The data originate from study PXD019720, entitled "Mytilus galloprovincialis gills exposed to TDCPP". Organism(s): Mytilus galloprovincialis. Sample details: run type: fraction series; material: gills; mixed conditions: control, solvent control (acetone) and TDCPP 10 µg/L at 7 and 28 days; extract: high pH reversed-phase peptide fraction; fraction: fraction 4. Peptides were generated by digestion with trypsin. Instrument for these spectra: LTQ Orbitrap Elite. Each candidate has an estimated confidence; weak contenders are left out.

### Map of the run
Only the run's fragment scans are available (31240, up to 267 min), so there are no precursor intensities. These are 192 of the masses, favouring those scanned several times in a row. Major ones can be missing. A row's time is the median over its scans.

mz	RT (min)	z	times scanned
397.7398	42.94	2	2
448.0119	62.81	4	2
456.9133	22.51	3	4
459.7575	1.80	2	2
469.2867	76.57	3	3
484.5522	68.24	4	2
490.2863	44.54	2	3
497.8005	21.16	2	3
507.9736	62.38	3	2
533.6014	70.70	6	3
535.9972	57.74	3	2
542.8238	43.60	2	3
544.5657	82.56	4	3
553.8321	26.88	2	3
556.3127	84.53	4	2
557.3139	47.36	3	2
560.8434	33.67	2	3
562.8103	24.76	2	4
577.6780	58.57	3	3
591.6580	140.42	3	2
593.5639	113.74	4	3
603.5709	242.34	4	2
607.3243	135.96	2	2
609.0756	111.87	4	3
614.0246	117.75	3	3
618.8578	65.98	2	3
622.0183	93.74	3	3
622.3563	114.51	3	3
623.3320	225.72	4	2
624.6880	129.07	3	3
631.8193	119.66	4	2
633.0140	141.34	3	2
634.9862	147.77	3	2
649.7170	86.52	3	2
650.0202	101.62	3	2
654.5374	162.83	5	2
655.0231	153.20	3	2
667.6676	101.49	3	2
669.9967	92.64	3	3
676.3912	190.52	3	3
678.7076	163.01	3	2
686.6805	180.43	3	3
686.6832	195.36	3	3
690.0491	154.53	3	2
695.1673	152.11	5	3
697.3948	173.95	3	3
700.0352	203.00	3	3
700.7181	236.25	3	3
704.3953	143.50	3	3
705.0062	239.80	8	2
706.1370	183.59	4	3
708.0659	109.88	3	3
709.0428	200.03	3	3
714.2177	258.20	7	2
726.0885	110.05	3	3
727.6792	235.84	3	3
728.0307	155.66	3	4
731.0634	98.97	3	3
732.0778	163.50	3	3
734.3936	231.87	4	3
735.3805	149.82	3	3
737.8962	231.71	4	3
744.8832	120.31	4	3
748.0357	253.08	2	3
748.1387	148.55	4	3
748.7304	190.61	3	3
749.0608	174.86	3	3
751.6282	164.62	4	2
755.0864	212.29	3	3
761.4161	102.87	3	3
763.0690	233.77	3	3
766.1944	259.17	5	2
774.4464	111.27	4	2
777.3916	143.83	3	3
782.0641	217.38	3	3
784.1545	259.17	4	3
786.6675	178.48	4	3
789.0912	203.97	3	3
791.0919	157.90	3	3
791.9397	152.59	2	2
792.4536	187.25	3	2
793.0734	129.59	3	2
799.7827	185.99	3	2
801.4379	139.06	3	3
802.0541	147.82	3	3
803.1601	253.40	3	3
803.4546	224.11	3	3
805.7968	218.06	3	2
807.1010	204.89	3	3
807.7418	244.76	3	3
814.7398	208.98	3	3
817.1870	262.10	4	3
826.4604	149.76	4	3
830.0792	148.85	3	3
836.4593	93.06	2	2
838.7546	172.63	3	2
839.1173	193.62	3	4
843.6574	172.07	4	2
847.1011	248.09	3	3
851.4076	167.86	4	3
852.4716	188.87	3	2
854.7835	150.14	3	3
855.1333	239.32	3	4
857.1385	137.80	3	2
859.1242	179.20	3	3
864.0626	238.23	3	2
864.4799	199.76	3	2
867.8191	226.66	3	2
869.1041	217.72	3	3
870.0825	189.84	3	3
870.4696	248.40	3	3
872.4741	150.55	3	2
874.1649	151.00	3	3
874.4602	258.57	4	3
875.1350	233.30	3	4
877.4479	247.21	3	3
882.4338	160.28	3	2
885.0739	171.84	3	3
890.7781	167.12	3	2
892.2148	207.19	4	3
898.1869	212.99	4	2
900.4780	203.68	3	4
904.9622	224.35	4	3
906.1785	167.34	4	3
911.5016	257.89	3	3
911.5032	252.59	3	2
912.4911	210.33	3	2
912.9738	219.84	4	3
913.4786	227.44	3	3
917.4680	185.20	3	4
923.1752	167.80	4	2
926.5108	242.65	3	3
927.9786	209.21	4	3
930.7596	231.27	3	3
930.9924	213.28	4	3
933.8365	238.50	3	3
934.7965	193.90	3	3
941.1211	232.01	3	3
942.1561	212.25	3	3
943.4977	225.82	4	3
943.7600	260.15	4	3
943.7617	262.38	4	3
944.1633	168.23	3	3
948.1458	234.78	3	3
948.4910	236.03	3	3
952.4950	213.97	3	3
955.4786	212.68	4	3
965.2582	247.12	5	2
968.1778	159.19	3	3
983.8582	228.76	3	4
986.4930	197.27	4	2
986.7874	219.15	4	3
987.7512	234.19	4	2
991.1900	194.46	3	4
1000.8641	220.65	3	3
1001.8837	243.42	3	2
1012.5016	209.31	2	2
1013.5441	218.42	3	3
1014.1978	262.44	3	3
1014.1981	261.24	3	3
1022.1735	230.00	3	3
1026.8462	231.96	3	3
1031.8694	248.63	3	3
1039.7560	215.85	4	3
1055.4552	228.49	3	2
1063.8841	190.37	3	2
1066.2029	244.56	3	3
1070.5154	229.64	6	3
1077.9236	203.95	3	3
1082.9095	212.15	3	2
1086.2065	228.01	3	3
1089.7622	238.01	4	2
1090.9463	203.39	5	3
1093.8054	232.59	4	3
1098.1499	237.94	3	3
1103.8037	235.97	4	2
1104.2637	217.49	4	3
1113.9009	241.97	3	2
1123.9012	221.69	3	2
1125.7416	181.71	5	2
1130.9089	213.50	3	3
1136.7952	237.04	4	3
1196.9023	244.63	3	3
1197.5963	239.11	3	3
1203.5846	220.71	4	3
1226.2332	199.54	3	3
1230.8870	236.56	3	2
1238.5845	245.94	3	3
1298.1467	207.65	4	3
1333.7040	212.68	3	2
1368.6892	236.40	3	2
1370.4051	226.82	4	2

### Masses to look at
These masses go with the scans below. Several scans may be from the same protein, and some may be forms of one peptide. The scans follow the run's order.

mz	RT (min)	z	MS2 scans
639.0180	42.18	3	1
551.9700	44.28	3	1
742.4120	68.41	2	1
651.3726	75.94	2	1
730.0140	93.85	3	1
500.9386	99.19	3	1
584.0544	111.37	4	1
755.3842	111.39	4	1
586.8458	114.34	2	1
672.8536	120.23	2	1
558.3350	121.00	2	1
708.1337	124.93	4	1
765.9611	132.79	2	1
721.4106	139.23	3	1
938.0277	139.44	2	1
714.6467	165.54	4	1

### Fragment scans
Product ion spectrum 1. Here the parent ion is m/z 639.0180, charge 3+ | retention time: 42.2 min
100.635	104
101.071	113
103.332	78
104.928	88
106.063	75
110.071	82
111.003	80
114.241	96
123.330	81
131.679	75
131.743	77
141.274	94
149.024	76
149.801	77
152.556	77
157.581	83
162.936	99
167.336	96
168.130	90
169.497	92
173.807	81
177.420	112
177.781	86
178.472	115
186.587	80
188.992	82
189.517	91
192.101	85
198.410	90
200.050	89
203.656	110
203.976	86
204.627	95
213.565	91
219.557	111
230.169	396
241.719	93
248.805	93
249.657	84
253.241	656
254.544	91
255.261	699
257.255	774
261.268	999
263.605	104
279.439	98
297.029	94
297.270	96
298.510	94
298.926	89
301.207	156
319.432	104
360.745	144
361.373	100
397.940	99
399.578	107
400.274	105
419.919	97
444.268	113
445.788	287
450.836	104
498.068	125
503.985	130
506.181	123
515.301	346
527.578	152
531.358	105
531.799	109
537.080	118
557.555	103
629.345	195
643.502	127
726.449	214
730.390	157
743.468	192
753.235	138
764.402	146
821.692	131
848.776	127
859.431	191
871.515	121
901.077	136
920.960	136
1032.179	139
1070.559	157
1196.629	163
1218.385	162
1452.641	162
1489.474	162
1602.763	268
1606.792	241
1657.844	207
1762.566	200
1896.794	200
Proposed sequence: [+229.1629]-AVDNTENQAPNK[+229.1629]R
Estimated confidence: strong, 90%
Also possible: n/a
Protein: Staphylococcal nuclease domain-containing protein 1 (MGAL_10B092222A, A0A8B6CGD1)
Assigned peaks: 743.468: y4, 301.207: b1, 400.274: b2, 515.301: b3, 629.345: b4, 730.390: b5, 859.431: b6, 726.449: y4-NH3, 101.071: immonium Q, 230.169: whole tag

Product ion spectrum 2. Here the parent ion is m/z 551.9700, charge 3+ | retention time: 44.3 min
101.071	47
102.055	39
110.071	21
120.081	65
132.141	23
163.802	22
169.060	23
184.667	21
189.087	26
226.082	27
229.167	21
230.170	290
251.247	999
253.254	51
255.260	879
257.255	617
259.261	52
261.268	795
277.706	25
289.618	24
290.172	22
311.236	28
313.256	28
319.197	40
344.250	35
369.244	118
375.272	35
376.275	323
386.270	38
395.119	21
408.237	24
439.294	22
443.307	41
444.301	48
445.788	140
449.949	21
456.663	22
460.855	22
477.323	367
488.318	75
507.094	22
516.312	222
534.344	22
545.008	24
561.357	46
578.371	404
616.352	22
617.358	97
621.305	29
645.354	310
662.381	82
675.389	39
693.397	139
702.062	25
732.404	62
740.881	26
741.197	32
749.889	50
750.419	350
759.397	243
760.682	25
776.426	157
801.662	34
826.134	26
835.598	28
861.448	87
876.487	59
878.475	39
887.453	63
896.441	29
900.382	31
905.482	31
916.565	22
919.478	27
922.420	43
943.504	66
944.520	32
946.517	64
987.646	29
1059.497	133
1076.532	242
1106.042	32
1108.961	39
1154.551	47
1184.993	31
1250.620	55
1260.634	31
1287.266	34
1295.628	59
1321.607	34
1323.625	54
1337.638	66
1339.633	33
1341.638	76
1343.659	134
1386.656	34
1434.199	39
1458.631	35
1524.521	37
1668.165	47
Proposed sequence: [+229.1629]-RFENQGDTTK[+229.1629]
Estimated confidence: very strong, 99%
Also possible: n/a
Protein: ODAD1 central coiled coil region domain-containing protein (MGAL_10B011298, A0A8B6CX54)
Assigned peaks: 376.275: y1, 477.323: y2, 578.371: y3, 693.397: y4, 750.419: y5, 878.475: y6, 386.270: b1, 662.381: b3, 776.426: b4, 1076.532: b7, 675.389: y4-H2O, 732.404: y5-H2O, 861.448: y6-NH3, 1250.620: y9-H2O, 516.312: b2-NH3, 645.354: b3-NH3, 759.397: b4-NH3, 887.453: b5-NH3, 1059.497: b7-NH3, 101.071: immonium Q, 102.055: immonium E, 120.081: immonium F, 230.170: whole tag

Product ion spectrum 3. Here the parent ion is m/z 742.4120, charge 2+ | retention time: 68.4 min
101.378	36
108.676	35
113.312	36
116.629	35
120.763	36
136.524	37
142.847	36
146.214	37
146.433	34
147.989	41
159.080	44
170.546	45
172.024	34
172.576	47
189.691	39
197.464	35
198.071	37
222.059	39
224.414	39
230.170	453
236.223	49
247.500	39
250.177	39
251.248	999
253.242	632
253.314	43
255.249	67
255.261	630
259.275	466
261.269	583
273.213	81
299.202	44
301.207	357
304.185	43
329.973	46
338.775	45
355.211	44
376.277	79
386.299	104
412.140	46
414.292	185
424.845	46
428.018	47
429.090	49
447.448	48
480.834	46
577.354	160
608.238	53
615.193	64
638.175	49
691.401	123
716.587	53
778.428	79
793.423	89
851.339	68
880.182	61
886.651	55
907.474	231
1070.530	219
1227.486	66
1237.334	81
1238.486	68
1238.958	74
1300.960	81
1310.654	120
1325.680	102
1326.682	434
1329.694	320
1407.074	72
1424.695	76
Proposed sequence: [+229.1629]-AIYNSENSK[+229.1629]
Estimated confidence: very strong, 99%
Also possible: n/a
Protein: Uncharacterized protein (MGAL_10B007320, A0A8B6BV63)
Assigned peaks: 376.277: y1, 793.423: y5, 1070.530: y7, 301.207: b1, 414.292: b2, 577.354: b3, 691.401: b4, 778.428: b5, 907.474: b6, 273.213: a1, 386.299: a2, 230.170: whole tag

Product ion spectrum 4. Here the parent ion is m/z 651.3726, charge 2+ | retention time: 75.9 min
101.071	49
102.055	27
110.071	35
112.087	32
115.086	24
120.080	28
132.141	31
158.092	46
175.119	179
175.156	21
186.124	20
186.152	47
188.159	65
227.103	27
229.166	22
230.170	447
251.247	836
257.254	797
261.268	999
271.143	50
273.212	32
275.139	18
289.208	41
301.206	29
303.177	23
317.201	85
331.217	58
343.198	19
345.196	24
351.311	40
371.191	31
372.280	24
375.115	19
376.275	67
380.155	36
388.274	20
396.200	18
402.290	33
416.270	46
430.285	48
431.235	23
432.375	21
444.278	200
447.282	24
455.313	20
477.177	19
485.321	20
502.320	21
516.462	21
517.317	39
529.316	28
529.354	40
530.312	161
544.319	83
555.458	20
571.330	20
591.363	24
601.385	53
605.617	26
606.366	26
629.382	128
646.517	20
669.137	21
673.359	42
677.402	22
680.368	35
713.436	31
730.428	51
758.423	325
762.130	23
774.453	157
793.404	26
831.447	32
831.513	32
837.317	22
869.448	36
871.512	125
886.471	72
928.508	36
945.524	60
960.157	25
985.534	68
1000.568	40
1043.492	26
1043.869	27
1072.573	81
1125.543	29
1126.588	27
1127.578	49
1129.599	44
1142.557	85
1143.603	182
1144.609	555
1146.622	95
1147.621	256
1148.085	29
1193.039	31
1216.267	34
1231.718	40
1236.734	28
Proposed sequence: [+229.1629]-SVNVELQQR
Estimated confidence: very strong, 99%
Also possible: n/a
Protein: AP-1 complex subunit gamma (MGAL_10B047065, A0A8B6BJ79)
Assigned peaks: 175.119: y1, 303.177: y2, 431.235: y3, 544.319: y4, 673.359: y5, 886.471: y7, 985.534: y8, 317.201: b1, 416.270: b2, 530.312: b3, 629.382: b4, 758.423: b5, 871.512: b6, 158.092: y1-NH3, 869.448: y7-NH3, 289.208: a1, 388.274: a2, 502.320: a3, 601.385: a4, 730.428: a5, 101.071: immonium Q, 102.055: immonium E, 112.087: immonium R-NH3, 230.170: whole tag

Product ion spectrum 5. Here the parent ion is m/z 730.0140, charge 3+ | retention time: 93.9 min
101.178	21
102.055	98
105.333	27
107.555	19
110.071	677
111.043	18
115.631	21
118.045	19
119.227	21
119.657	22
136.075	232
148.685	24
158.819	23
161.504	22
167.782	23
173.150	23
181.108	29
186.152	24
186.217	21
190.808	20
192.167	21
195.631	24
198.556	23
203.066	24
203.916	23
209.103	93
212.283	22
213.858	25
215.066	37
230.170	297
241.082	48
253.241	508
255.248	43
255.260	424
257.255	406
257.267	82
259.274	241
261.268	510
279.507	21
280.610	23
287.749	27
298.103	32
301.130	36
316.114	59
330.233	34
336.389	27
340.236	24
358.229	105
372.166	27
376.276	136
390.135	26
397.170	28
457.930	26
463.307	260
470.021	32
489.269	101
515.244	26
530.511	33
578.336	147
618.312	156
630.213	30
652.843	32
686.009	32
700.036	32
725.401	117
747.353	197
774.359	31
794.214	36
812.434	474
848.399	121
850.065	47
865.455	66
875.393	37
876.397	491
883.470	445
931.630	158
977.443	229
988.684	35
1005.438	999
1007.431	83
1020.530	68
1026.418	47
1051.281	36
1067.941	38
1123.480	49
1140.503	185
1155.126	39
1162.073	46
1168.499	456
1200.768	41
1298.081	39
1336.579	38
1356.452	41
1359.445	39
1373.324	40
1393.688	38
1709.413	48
Proposed sequence: [+229.1629]-QMEEEEYHASFDSK[+229.1629]
Estimated confidence: very strong, 99%
Also possible: n/a
Protein: ODAD1 central coiled coil region domain-containing protein (MGAL_10B011298, A0A8B6CX54)
Assigned peaks: 376.276: y1, 463.307: y2, 578.336: y3, 725.401: y4, 812.434: y5, 883.470: y6, 1020.530: y7, 358.229: b1, 489.269: b2, 618.312: b3, 747.353: b4, 876.397: b5, 1005.438: b6, 1168.499: b7, 865.455: y6-H2O, 330.233: a1, 848.399: a5, 977.443: a6, 1140.503: a7, 181.108: int. HA-CO, 203.066: int. DS, 209.103: int. HA, 301.130: int. YH, 372.166: int. YHA, 390.135: int. MEE, 102.055: immonium E, 110.071: immonium H, 136.075: immonium Y, 230.170: whole tag

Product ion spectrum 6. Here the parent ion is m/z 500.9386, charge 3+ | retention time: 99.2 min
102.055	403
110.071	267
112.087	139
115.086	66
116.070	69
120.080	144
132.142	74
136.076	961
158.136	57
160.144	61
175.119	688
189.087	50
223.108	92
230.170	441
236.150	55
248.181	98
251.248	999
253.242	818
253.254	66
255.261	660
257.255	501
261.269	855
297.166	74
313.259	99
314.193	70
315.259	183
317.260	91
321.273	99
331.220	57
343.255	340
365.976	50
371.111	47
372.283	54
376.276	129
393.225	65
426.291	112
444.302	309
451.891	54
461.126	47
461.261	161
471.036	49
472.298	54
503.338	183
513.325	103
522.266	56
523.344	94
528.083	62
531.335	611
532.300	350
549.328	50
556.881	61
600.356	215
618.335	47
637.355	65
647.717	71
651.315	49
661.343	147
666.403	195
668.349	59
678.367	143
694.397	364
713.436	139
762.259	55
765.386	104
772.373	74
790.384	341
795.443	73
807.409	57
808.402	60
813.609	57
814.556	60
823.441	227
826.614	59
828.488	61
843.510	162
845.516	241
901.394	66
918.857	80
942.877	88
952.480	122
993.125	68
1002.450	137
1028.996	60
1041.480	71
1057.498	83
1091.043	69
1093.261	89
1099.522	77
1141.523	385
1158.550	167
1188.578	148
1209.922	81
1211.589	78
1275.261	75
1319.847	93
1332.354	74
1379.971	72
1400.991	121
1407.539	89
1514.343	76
Proposed sequence: [+229.1629]-ITSYEEAFRR
Estimated confidence: very strong, 99%
Also possible: n/a
Protein: ODAD1 central coiled coil region domain-containing protein (MGAL_10B011298, A0A8B6CX54)
Assigned peaks: 175.119: y1, 331.220: y2, 549.328: y4, 678.367: y5, 807.409: y6, 1057.498: y8, 1158.550: y9, 343.255: b1, 444.302: b2, 531.335: b3, 694.397: b4, 823.441: b5, 952.480: b6, 314.193: y2-NH3, 461.261: y3-NH3, 532.300: y4-NH3, 661.343: y5-NH3, 790.384: y6-NH3, 1141.523: y9-NH3, 426.291: b2-H2O, 513.325: b3-H2O, 315.259: a1, 503.338: a3, 666.403: a4, 795.443: a5, 102.055: immonium E, 112.087: immonium R-NH3, 120.080: immonium F, 136.076: immonium Y, 230.170: whole tag

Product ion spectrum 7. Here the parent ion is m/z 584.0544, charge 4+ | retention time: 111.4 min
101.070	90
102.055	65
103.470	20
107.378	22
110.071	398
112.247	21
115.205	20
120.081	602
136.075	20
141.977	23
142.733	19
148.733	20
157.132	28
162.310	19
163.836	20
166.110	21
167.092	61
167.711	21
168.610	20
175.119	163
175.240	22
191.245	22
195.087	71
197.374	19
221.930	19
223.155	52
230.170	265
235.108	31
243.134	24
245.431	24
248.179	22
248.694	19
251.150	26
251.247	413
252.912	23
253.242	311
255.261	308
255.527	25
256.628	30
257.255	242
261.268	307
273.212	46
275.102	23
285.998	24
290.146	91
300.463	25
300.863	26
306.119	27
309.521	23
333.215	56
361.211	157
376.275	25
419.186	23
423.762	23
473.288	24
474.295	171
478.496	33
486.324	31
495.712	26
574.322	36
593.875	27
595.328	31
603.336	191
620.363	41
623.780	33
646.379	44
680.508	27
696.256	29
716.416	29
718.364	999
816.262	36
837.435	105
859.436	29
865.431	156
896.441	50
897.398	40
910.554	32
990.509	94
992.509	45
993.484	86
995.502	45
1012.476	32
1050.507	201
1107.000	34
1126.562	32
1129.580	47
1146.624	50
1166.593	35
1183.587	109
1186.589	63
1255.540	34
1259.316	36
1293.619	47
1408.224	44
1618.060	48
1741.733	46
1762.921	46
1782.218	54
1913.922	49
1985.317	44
Proposed sequence: [+229.1629]-MLEDFQGHLQK[+229.1629]EEDR
Estimated confidence: very strong, 99%
Also possible: n/a
Protein: ODAD1 central coiled coil region domain-containing protein (MGAL_10B011298, A0A8B6CX54)
Assigned peaks: 175.119: y1, 290.146: y2, 419.186: y3, 1146.624: y7, 361.211: b1, 474.295: b2, 603.336: b3, 718.364: b4, 865.431: b5, 993.484: b6, 1050.507: b7, 333.215: a1, 837.435: a5, 167.092: int. GH-CO, 195.087: int. GH, 223.155: int. HL-CO, 243.134: int. LE, 251.150: int. HL, 486.324: int. QK[+229.1629], 101.070: immonium Q, 102.055: immonium E, 110.071: immonium H, 120.081: immonium F, 230.170: whole tag

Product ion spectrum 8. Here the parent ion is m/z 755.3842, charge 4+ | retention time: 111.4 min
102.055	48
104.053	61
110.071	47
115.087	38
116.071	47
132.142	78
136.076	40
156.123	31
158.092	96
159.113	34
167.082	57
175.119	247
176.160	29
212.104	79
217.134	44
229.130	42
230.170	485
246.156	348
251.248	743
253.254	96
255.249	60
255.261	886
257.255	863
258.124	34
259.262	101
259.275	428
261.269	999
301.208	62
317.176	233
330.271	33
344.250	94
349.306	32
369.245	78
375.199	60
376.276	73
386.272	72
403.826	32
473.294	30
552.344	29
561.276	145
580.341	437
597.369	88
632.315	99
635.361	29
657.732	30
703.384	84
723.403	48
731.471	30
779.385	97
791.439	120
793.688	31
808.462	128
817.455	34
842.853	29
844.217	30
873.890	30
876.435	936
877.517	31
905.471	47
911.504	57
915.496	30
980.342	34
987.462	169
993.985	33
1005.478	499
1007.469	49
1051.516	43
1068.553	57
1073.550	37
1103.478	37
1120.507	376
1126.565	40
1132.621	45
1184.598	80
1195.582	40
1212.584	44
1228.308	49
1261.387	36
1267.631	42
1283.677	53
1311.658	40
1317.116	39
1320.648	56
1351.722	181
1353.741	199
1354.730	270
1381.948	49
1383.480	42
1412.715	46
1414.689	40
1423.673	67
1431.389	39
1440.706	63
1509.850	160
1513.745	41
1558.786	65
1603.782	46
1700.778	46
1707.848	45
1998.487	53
Proposed sequence: [+229.1629]-RPNPNMEGSVETK[+229.1629]DEPFAWEAR
Estimated confidence: very strong, 99%
Also possible: n/a
Protein: Staphylococcal nuclease domain-containing protein 1 (MGAL_10B092222A, A0A8B6CGD1)
Assigned peaks: 175.119: y1, 246.156: y2, 375.199: y3, 561.276: y4, 632.315: y5, 779.385: y6, 876.435: y7, 1005.478: y8, 1120.507: y9, 1707.848: y12, 1317.116: y21²⁺, 386.272: b1, 597.369: b3, 808.462: b5, 1068.553: b7, 1212.584: b9, 1311.658: b10, 1440.706: b11, 158.092: y1-NH3, 229.130: y2-NH3, 987.462: y8-H2O, 1103.478: y9-NH3, 580.341: b3-NH3, 791.439: b5-NH3, 1051.516: b7-NH3, 1195.582: b9-NH3, 1423.673: b11-NH3, 1184.598: a9, 1283.677: a10, 1412.715: a11, 703.384: int. ETK[+229.1629]D, 102.055: immonium E, 104.053: immonium M, 230.170: whole tag

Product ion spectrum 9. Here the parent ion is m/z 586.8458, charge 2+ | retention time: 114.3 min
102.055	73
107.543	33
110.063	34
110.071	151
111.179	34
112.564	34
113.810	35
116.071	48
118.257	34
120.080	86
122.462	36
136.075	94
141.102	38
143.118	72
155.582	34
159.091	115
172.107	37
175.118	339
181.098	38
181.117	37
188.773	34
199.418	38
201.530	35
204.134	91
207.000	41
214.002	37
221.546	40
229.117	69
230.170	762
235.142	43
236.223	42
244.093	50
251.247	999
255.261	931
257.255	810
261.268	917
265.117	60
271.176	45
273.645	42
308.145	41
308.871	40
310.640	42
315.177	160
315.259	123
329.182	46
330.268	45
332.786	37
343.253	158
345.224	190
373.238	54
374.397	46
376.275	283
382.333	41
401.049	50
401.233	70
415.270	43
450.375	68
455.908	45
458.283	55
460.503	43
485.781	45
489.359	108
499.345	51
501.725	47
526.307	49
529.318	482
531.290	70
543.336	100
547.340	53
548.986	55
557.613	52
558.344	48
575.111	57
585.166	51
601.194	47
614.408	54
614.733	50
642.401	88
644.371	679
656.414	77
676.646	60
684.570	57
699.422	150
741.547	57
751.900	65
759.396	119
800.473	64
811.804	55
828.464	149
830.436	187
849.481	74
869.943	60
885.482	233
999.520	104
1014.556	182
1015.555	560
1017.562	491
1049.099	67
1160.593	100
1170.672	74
Proposed sequence: [+229.1629]-LADIGEGIR
Estimated confidence: very strong, 99%
Also possible: n/a
Protein: Dihydrolipoamide acetyltransferase component of pyruvate dehydrogenase complex (MGAL_10B015372, A0A8B6H9P5)
Assigned peaks: 175.118: y1, 345.224: y3, 531.290: y5, 644.371: y6, 759.396: y7, 830.436: y8, 343.253: b1, 529.318: b3, 642.401: b4, 699.422: b5, 828.464: b6, 885.482: b7, 271.176: y2-NH3, 315.259: a1, 614.408: a4, 800.473: a6, 244.093: int. GEG, 102.055: immonium E, 230.170: whole tag

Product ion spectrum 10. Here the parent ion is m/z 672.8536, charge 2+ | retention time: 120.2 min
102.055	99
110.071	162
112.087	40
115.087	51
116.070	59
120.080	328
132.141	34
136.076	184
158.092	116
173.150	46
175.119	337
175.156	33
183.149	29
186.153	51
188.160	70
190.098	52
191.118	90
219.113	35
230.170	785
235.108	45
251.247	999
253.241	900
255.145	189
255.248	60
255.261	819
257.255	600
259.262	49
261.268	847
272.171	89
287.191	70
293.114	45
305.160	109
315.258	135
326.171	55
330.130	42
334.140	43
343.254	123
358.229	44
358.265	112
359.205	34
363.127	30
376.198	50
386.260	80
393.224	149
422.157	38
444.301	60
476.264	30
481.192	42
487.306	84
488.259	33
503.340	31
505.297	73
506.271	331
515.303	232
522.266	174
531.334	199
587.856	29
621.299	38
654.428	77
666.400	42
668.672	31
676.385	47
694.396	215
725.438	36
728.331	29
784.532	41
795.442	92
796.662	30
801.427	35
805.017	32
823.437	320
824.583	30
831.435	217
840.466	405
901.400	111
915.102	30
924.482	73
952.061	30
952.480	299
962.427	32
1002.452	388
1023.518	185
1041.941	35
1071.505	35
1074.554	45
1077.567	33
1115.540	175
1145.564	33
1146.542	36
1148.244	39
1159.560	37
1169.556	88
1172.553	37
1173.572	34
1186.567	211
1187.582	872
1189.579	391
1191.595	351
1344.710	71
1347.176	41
Compared with scan 6, this peptide measures about 156.10 Da lighter. Recurring here: scan 6's b1, b2, b3, b4, b5, b6 and y1. Moved by the same mass: scan 6's y4 to 393.224 (y3 here), y5 to 522.266 (y4 here), y8 to 901.400 (y7 here), y9 to 1002.452 (y8 here).
Proposed sequence: [+229.1629]-ITSYEEAFR
Estimated confidence: very strong, 99%
Also possible: n/a
Protein: ODAD1 central coiled coil region domain-containing protein (MGAL_10B011298, A0A8B6CX54)
Assigned peaks: 175.119: y1, 393.224: y3, 522.266: y4, 901.400: y7, 1002.452: y8, 343.254: b1, 444.301: b2, 531.334: b3, 694.396: b4, 823.437: b5, 952.480: b6, 1023.518: b7, 158.092: y1-NH3, 305.160: y2-NH3, 376.198: y3-NH3, 676.385: b4-H2O, 315.258: a1, 503.340: a3, 666.400: a4, 795.442: a5, 924.482: a6, 330.130: int. EEA, 422.157: int. YEE, 481.192: int. TSYE, 102.055: immonium E, 112.087: immonium R-NH3, 120.080: immonium F, 136.076: immonium Y, 230.170: whole tag

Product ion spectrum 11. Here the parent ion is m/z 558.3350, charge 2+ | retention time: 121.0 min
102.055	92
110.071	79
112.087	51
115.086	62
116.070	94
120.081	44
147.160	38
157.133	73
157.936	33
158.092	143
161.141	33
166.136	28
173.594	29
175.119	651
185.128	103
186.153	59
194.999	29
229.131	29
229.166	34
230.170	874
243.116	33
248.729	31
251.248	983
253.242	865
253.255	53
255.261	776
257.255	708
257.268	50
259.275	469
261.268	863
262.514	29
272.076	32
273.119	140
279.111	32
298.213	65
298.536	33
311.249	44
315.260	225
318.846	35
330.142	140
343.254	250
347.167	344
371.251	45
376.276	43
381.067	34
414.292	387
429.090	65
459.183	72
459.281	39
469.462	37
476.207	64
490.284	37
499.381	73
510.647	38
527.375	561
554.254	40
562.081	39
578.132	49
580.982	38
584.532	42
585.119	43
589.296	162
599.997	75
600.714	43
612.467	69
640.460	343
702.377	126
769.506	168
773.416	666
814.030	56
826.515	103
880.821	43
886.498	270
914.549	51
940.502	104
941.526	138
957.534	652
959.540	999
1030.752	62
Proposed sequence: [+229.1629]-IALLEGDR
Estimated confidence: very strong, 99%
Also possible: n/a
Protein: ODAD1 central coiled coil region domain-containing protein (MGAL_10B011298, A0A8B6CX54)
Assigned peaks: 175.119: y1, 347.167: y3, 476.207: y4, 589.296: y5, 702.377: y6, 773.416: y7, 343.254: b1, 414.292: b2, 527.375: b3, 640.460: b4, 769.506: b5, 158.092: y1-NH3, 273.119: y2-NH3, 330.142: y3-NH3, 459.183: y4-NH3, 315.260: a1, 499.381: a3, 612.467: a4, 298.213: int. ALL, 102.055: immonium E, 112.087: immonium R-NH3, 230.170: whole tag

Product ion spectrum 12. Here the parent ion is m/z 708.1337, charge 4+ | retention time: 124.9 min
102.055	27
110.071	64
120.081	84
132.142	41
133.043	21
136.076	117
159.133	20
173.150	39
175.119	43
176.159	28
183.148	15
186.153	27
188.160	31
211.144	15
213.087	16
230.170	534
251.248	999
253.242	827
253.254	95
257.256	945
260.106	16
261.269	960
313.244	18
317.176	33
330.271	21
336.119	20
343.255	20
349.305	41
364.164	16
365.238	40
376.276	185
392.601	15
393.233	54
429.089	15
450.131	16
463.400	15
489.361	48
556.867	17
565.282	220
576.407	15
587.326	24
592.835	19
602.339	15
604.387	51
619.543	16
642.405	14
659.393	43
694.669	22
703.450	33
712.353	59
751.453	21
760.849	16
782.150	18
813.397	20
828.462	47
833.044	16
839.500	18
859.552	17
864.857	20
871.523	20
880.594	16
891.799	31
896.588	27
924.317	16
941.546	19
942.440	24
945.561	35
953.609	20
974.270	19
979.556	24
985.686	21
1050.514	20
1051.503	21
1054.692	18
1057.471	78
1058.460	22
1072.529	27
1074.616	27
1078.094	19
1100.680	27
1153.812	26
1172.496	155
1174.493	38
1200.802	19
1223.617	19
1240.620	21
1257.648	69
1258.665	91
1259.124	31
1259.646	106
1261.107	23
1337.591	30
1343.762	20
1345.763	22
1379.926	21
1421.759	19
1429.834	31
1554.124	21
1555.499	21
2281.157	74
Proposed sequence: [+229.1629]-YGDFTEDDAK[+229.1629]EFGYK[+229.1629]K[+229.1629]
Estimated confidence: strong, 90%
Also possible: n/a
Protein: Staphylococcal nuclease domain-containing protein 1 (MGAL_10B092222A, A0A8B6CGD1)
Assigned peaks: 376.276: y1, 953.609: y4, 1100.680: y5, 393.233: b1, 565.282: b3, 712.353: b4, 813.397: b5, 942.440: b6, 1057.471: b7, 1172.496: b8, 365.238: a1, 102.055: immonium E, 120.081: immonium F, 136.076: immonium Y, 230.170: whole tag

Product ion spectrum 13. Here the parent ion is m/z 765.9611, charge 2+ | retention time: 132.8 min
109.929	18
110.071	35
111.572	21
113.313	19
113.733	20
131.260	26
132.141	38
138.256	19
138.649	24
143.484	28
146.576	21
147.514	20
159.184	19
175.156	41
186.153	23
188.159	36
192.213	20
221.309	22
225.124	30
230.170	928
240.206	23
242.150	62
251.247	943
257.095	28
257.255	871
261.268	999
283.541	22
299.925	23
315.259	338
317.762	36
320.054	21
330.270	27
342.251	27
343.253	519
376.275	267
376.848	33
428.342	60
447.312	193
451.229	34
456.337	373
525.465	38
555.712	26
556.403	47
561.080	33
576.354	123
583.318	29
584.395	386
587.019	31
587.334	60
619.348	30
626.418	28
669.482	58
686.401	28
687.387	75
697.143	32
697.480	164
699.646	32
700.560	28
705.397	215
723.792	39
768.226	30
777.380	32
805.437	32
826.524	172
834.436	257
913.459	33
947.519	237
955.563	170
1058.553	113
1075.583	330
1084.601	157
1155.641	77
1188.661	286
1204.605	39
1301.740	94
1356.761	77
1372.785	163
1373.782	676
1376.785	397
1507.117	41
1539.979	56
Proposed sequence: [+229.1629]-LIQLEEEAK[+229.1629]
Estimated confidence: very strong, 99%
Also possible: n/a
Protein: Staphylococcal nuclease domain-containing protein 1 (MGAL_10B092222A, A0A8B6CGD1)
Assigned peaks: 376.275: y1, 447.312: y2, 576.354: y3, 705.397: y4, 834.436: y5, 947.519: y6, 1075.583: y7, 1188.661: y8, 343.253: b1, 456.337: b2, 584.395: b3, 697.480: b4, 826.524: b5, 955.563: b6, 1084.601: b7, 1155.641: b8, 687.387: y4-H2O, 1058.553: y7-NH3, 315.259: a1, 428.342: a2, 556.403: a3, 669.482: a4, 242.150: int. IQ, 230.170: whole tag

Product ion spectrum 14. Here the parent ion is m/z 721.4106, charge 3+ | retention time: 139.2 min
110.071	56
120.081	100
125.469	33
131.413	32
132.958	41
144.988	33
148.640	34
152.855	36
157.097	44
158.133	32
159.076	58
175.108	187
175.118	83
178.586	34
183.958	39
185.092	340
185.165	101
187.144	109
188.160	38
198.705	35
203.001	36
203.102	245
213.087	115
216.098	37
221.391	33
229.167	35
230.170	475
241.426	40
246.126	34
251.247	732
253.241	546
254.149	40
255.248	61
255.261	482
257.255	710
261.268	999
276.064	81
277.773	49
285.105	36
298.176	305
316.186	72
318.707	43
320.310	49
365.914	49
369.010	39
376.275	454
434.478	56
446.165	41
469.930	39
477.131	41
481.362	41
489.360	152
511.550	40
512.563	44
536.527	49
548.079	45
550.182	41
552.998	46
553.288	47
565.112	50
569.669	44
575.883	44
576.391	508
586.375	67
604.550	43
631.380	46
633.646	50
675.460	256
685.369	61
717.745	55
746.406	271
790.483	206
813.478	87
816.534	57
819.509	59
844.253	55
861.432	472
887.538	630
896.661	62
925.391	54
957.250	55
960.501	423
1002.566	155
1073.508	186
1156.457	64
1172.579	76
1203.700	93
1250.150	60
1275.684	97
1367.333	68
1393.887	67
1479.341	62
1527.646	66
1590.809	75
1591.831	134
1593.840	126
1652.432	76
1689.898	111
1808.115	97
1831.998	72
Proposed sequence: TTIVDC[+57.0215]LK[+229.1629]DPDVSIK[+229.1629]
Estimated confidence: very strong, 99%
Also possible: n/a
Protein: AP-1 complex subunit gamma (MGAL_10B047065, A0A8B6BJ79)
Assigned peaks: 376.275: y1, 489.360: y2, 576.391: y3, 675.460: y4, 790.483: y5, 887.538: y6, 1002.566: y7, 203.102: b2, 316.186: b3, 1275.684: b9, 185.092: b2-H2O, 298.176: b3-H2O, 175.108: a2, 586.375: int. LK[+229.1629]D, 631.380: int. C[+57.0215]LK[+229.1629], 685.369: int. K[+229.1629]DPD, 746.406: int. DC[+57.0215]LK[+229.1629], 230.170: whole tag

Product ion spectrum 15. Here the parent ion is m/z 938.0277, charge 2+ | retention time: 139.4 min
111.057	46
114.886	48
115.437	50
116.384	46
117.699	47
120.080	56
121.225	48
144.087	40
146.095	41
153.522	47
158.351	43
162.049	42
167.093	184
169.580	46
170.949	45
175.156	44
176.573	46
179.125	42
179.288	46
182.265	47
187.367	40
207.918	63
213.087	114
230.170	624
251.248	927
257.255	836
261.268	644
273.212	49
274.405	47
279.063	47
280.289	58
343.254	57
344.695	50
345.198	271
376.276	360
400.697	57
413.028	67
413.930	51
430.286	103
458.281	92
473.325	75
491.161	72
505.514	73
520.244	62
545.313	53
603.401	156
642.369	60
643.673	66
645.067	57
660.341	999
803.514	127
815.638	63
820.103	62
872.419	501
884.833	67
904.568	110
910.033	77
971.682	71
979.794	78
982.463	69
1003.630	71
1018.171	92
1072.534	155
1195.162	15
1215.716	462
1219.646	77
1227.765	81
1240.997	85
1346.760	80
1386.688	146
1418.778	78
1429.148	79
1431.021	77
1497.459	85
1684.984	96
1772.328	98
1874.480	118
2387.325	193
Proposed sequence: [+229.1629]-DISDPDVTSINIK[+229.1629]
Estimated confidence: very strong, 99%
Also possible: n/a
Protein: AP-1 complex subunit gamma (MGAL_10B047065, A0A8B6BJ79)
Assigned peaks: 376.276: y1, 603.401: y3, 803.514: y5, 904.568: y6, 1003.630: y7, 1215.716: y9, 345.198: b1, 458.281: b2, 545.313: b3, 660.341: b4, 872.419: b6, 1072.534: b8, 1386.688: b11, 430.286: a2, 230.170: whole tag

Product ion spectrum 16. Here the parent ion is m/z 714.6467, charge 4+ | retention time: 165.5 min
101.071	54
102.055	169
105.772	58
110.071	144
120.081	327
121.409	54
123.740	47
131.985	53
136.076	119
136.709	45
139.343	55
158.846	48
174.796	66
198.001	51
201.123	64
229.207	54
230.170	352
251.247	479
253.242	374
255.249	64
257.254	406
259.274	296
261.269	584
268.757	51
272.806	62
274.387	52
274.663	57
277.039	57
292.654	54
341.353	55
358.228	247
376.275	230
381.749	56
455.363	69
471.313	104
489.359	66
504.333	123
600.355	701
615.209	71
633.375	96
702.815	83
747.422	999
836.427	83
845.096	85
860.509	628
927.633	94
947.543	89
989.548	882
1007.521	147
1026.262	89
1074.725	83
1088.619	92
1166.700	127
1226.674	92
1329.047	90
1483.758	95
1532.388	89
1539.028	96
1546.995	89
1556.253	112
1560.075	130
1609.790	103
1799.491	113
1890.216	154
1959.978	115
Proposed sequence: [+229.1629]-QLEFLEVQEEYIK[+229.1629]DEQK[+229.1629]
Estimated confidence: very strong, 99%
Also possible: n/a
Protein: 26S proteasome regulatory subunit 6B (MGAL_10B004106, A0A8B6BZU0)
Assigned peaks: 376.275: y1, 504.333: y2, 633.375: y3, 358.228: b1, 471.313: b2, 600.355: b3, 747.422: b4, 860.509: b5, 989.548: b6, 1088.619: b7, 101.071: immonium Q, 102.055: immonium E, 120.081: immonium F, 136.076: immonium Y, 230.170: whole tag

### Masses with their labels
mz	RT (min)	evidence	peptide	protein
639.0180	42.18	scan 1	[+229.1629]-AVDNTENQAPNK[+229.1629]R	Staphylococcal nuclease domain-containing protein 1 (A0A8B6CGD1)
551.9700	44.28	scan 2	[+229.1629]-RFENQGDTTK[+229.1629]	ODAD1 central coiled coil region domain-containing protein (A0A8B6CX54)
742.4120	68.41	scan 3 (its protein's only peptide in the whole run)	[+229.1629]-AIYNSENSK[+229.1629]	Uncharacterized protein (A0A8B6BV63) (rests on one peptide)
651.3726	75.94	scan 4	[+229.1629]-SVNVELQQR	AP-1 complex subunit gamma (A0A8B6BJ79)
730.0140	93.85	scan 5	[+229.1629]-QMEEEEYHASFDSK[+229.1629]	ODAD1 central coiled coil region domain-containing protein (A0A8B6CX54)
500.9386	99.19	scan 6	[+229.1629]-ITSYEEAFRR	ODAD1 central coiled coil region domain-containing protein (A0A8B6CX54)
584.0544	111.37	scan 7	[+229.1629]-MLEDFQGHLQK[+229.1629]EEDR	ODAD1 central coiled coil region domain-containing protein (A0A8B6CX54)
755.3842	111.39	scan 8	[+229.1629]-RPNPNMEGSVETK[+229.1629]DEPFAWEAR	Staphylococcal nuclease domain-containing protein 1 (A0A8B6CGD1)
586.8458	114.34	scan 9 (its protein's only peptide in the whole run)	[+229.1629]-LADIGEGIR	Dihydrolipoamide acetyltransferase component of pyruvate dehydrogenase complex (A0A8B6H9P5) (rests on one peptide)
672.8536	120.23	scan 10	[+229.1629]-ITSYEEAFR	ODAD1 central coiled coil region domain-containing protein (A0A8B6CX54)
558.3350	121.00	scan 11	[+229.1629]-IALLEGDR	ODAD1 central coiled coil region domain-containing protein (A0A8B6CX54)
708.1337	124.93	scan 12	[+229.1629]-YGDFTEDDAK[+229.1629]EFGYK[+229.1629]K[+229.1629]	Staphylococcal nuclease domain-containing protein 1 (A0A8B6CGD1)
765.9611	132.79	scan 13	[+229.1629]-LIQLEEEAK[+229.1629]	Staphylococcal nuclease domain-containing protein 1 (A0A8B6CGD1)
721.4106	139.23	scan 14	TTIVDC[+57.0215]LK[+229.1629]DPDVSIK[+229.1629]	AP-1 complex subunit gamma (A0A8B6BJ79)
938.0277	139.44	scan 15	[+229.1629]-DISDPDVTSINIK[+229.1629]	AP-1 complex subunit gamma (A0A8B6BJ79)
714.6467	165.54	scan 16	[+229.1629]-QLEFLEVQEEYIK[+229.1629]DEQK[+229.1629]	26S proteasome regulatory subunit 6B (A0A8B6BZU0)

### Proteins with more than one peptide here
- Scans 1, 8, 12 and 13: 4 peptides of Staphylococcal nuclease domain-containing protein 1 (MGAL_10B092222A, A0A8B6CGD1). These scans cover residues 113-134, 202-210, 430-442 and 940-955 of its 955 residues.
- Scans 2, 5, 6, 7, 10 and 11: 6 peptides of ODAD1 central coiled coil region domain-containing protein (MGAL_10B011298, A0A8B6CX54). These scans cover residues 24-31, 300-309, 325-334, 378-392 and 473-486 of its 566 residues.
- Scans 4, 14 and 15: 3 peptides of AP-1 complex subunit gamma (MGAL_10B047065, A0A8B6BJ79). These scans cover residues 357-371, 563-571 and 731-743 of its 829 residues.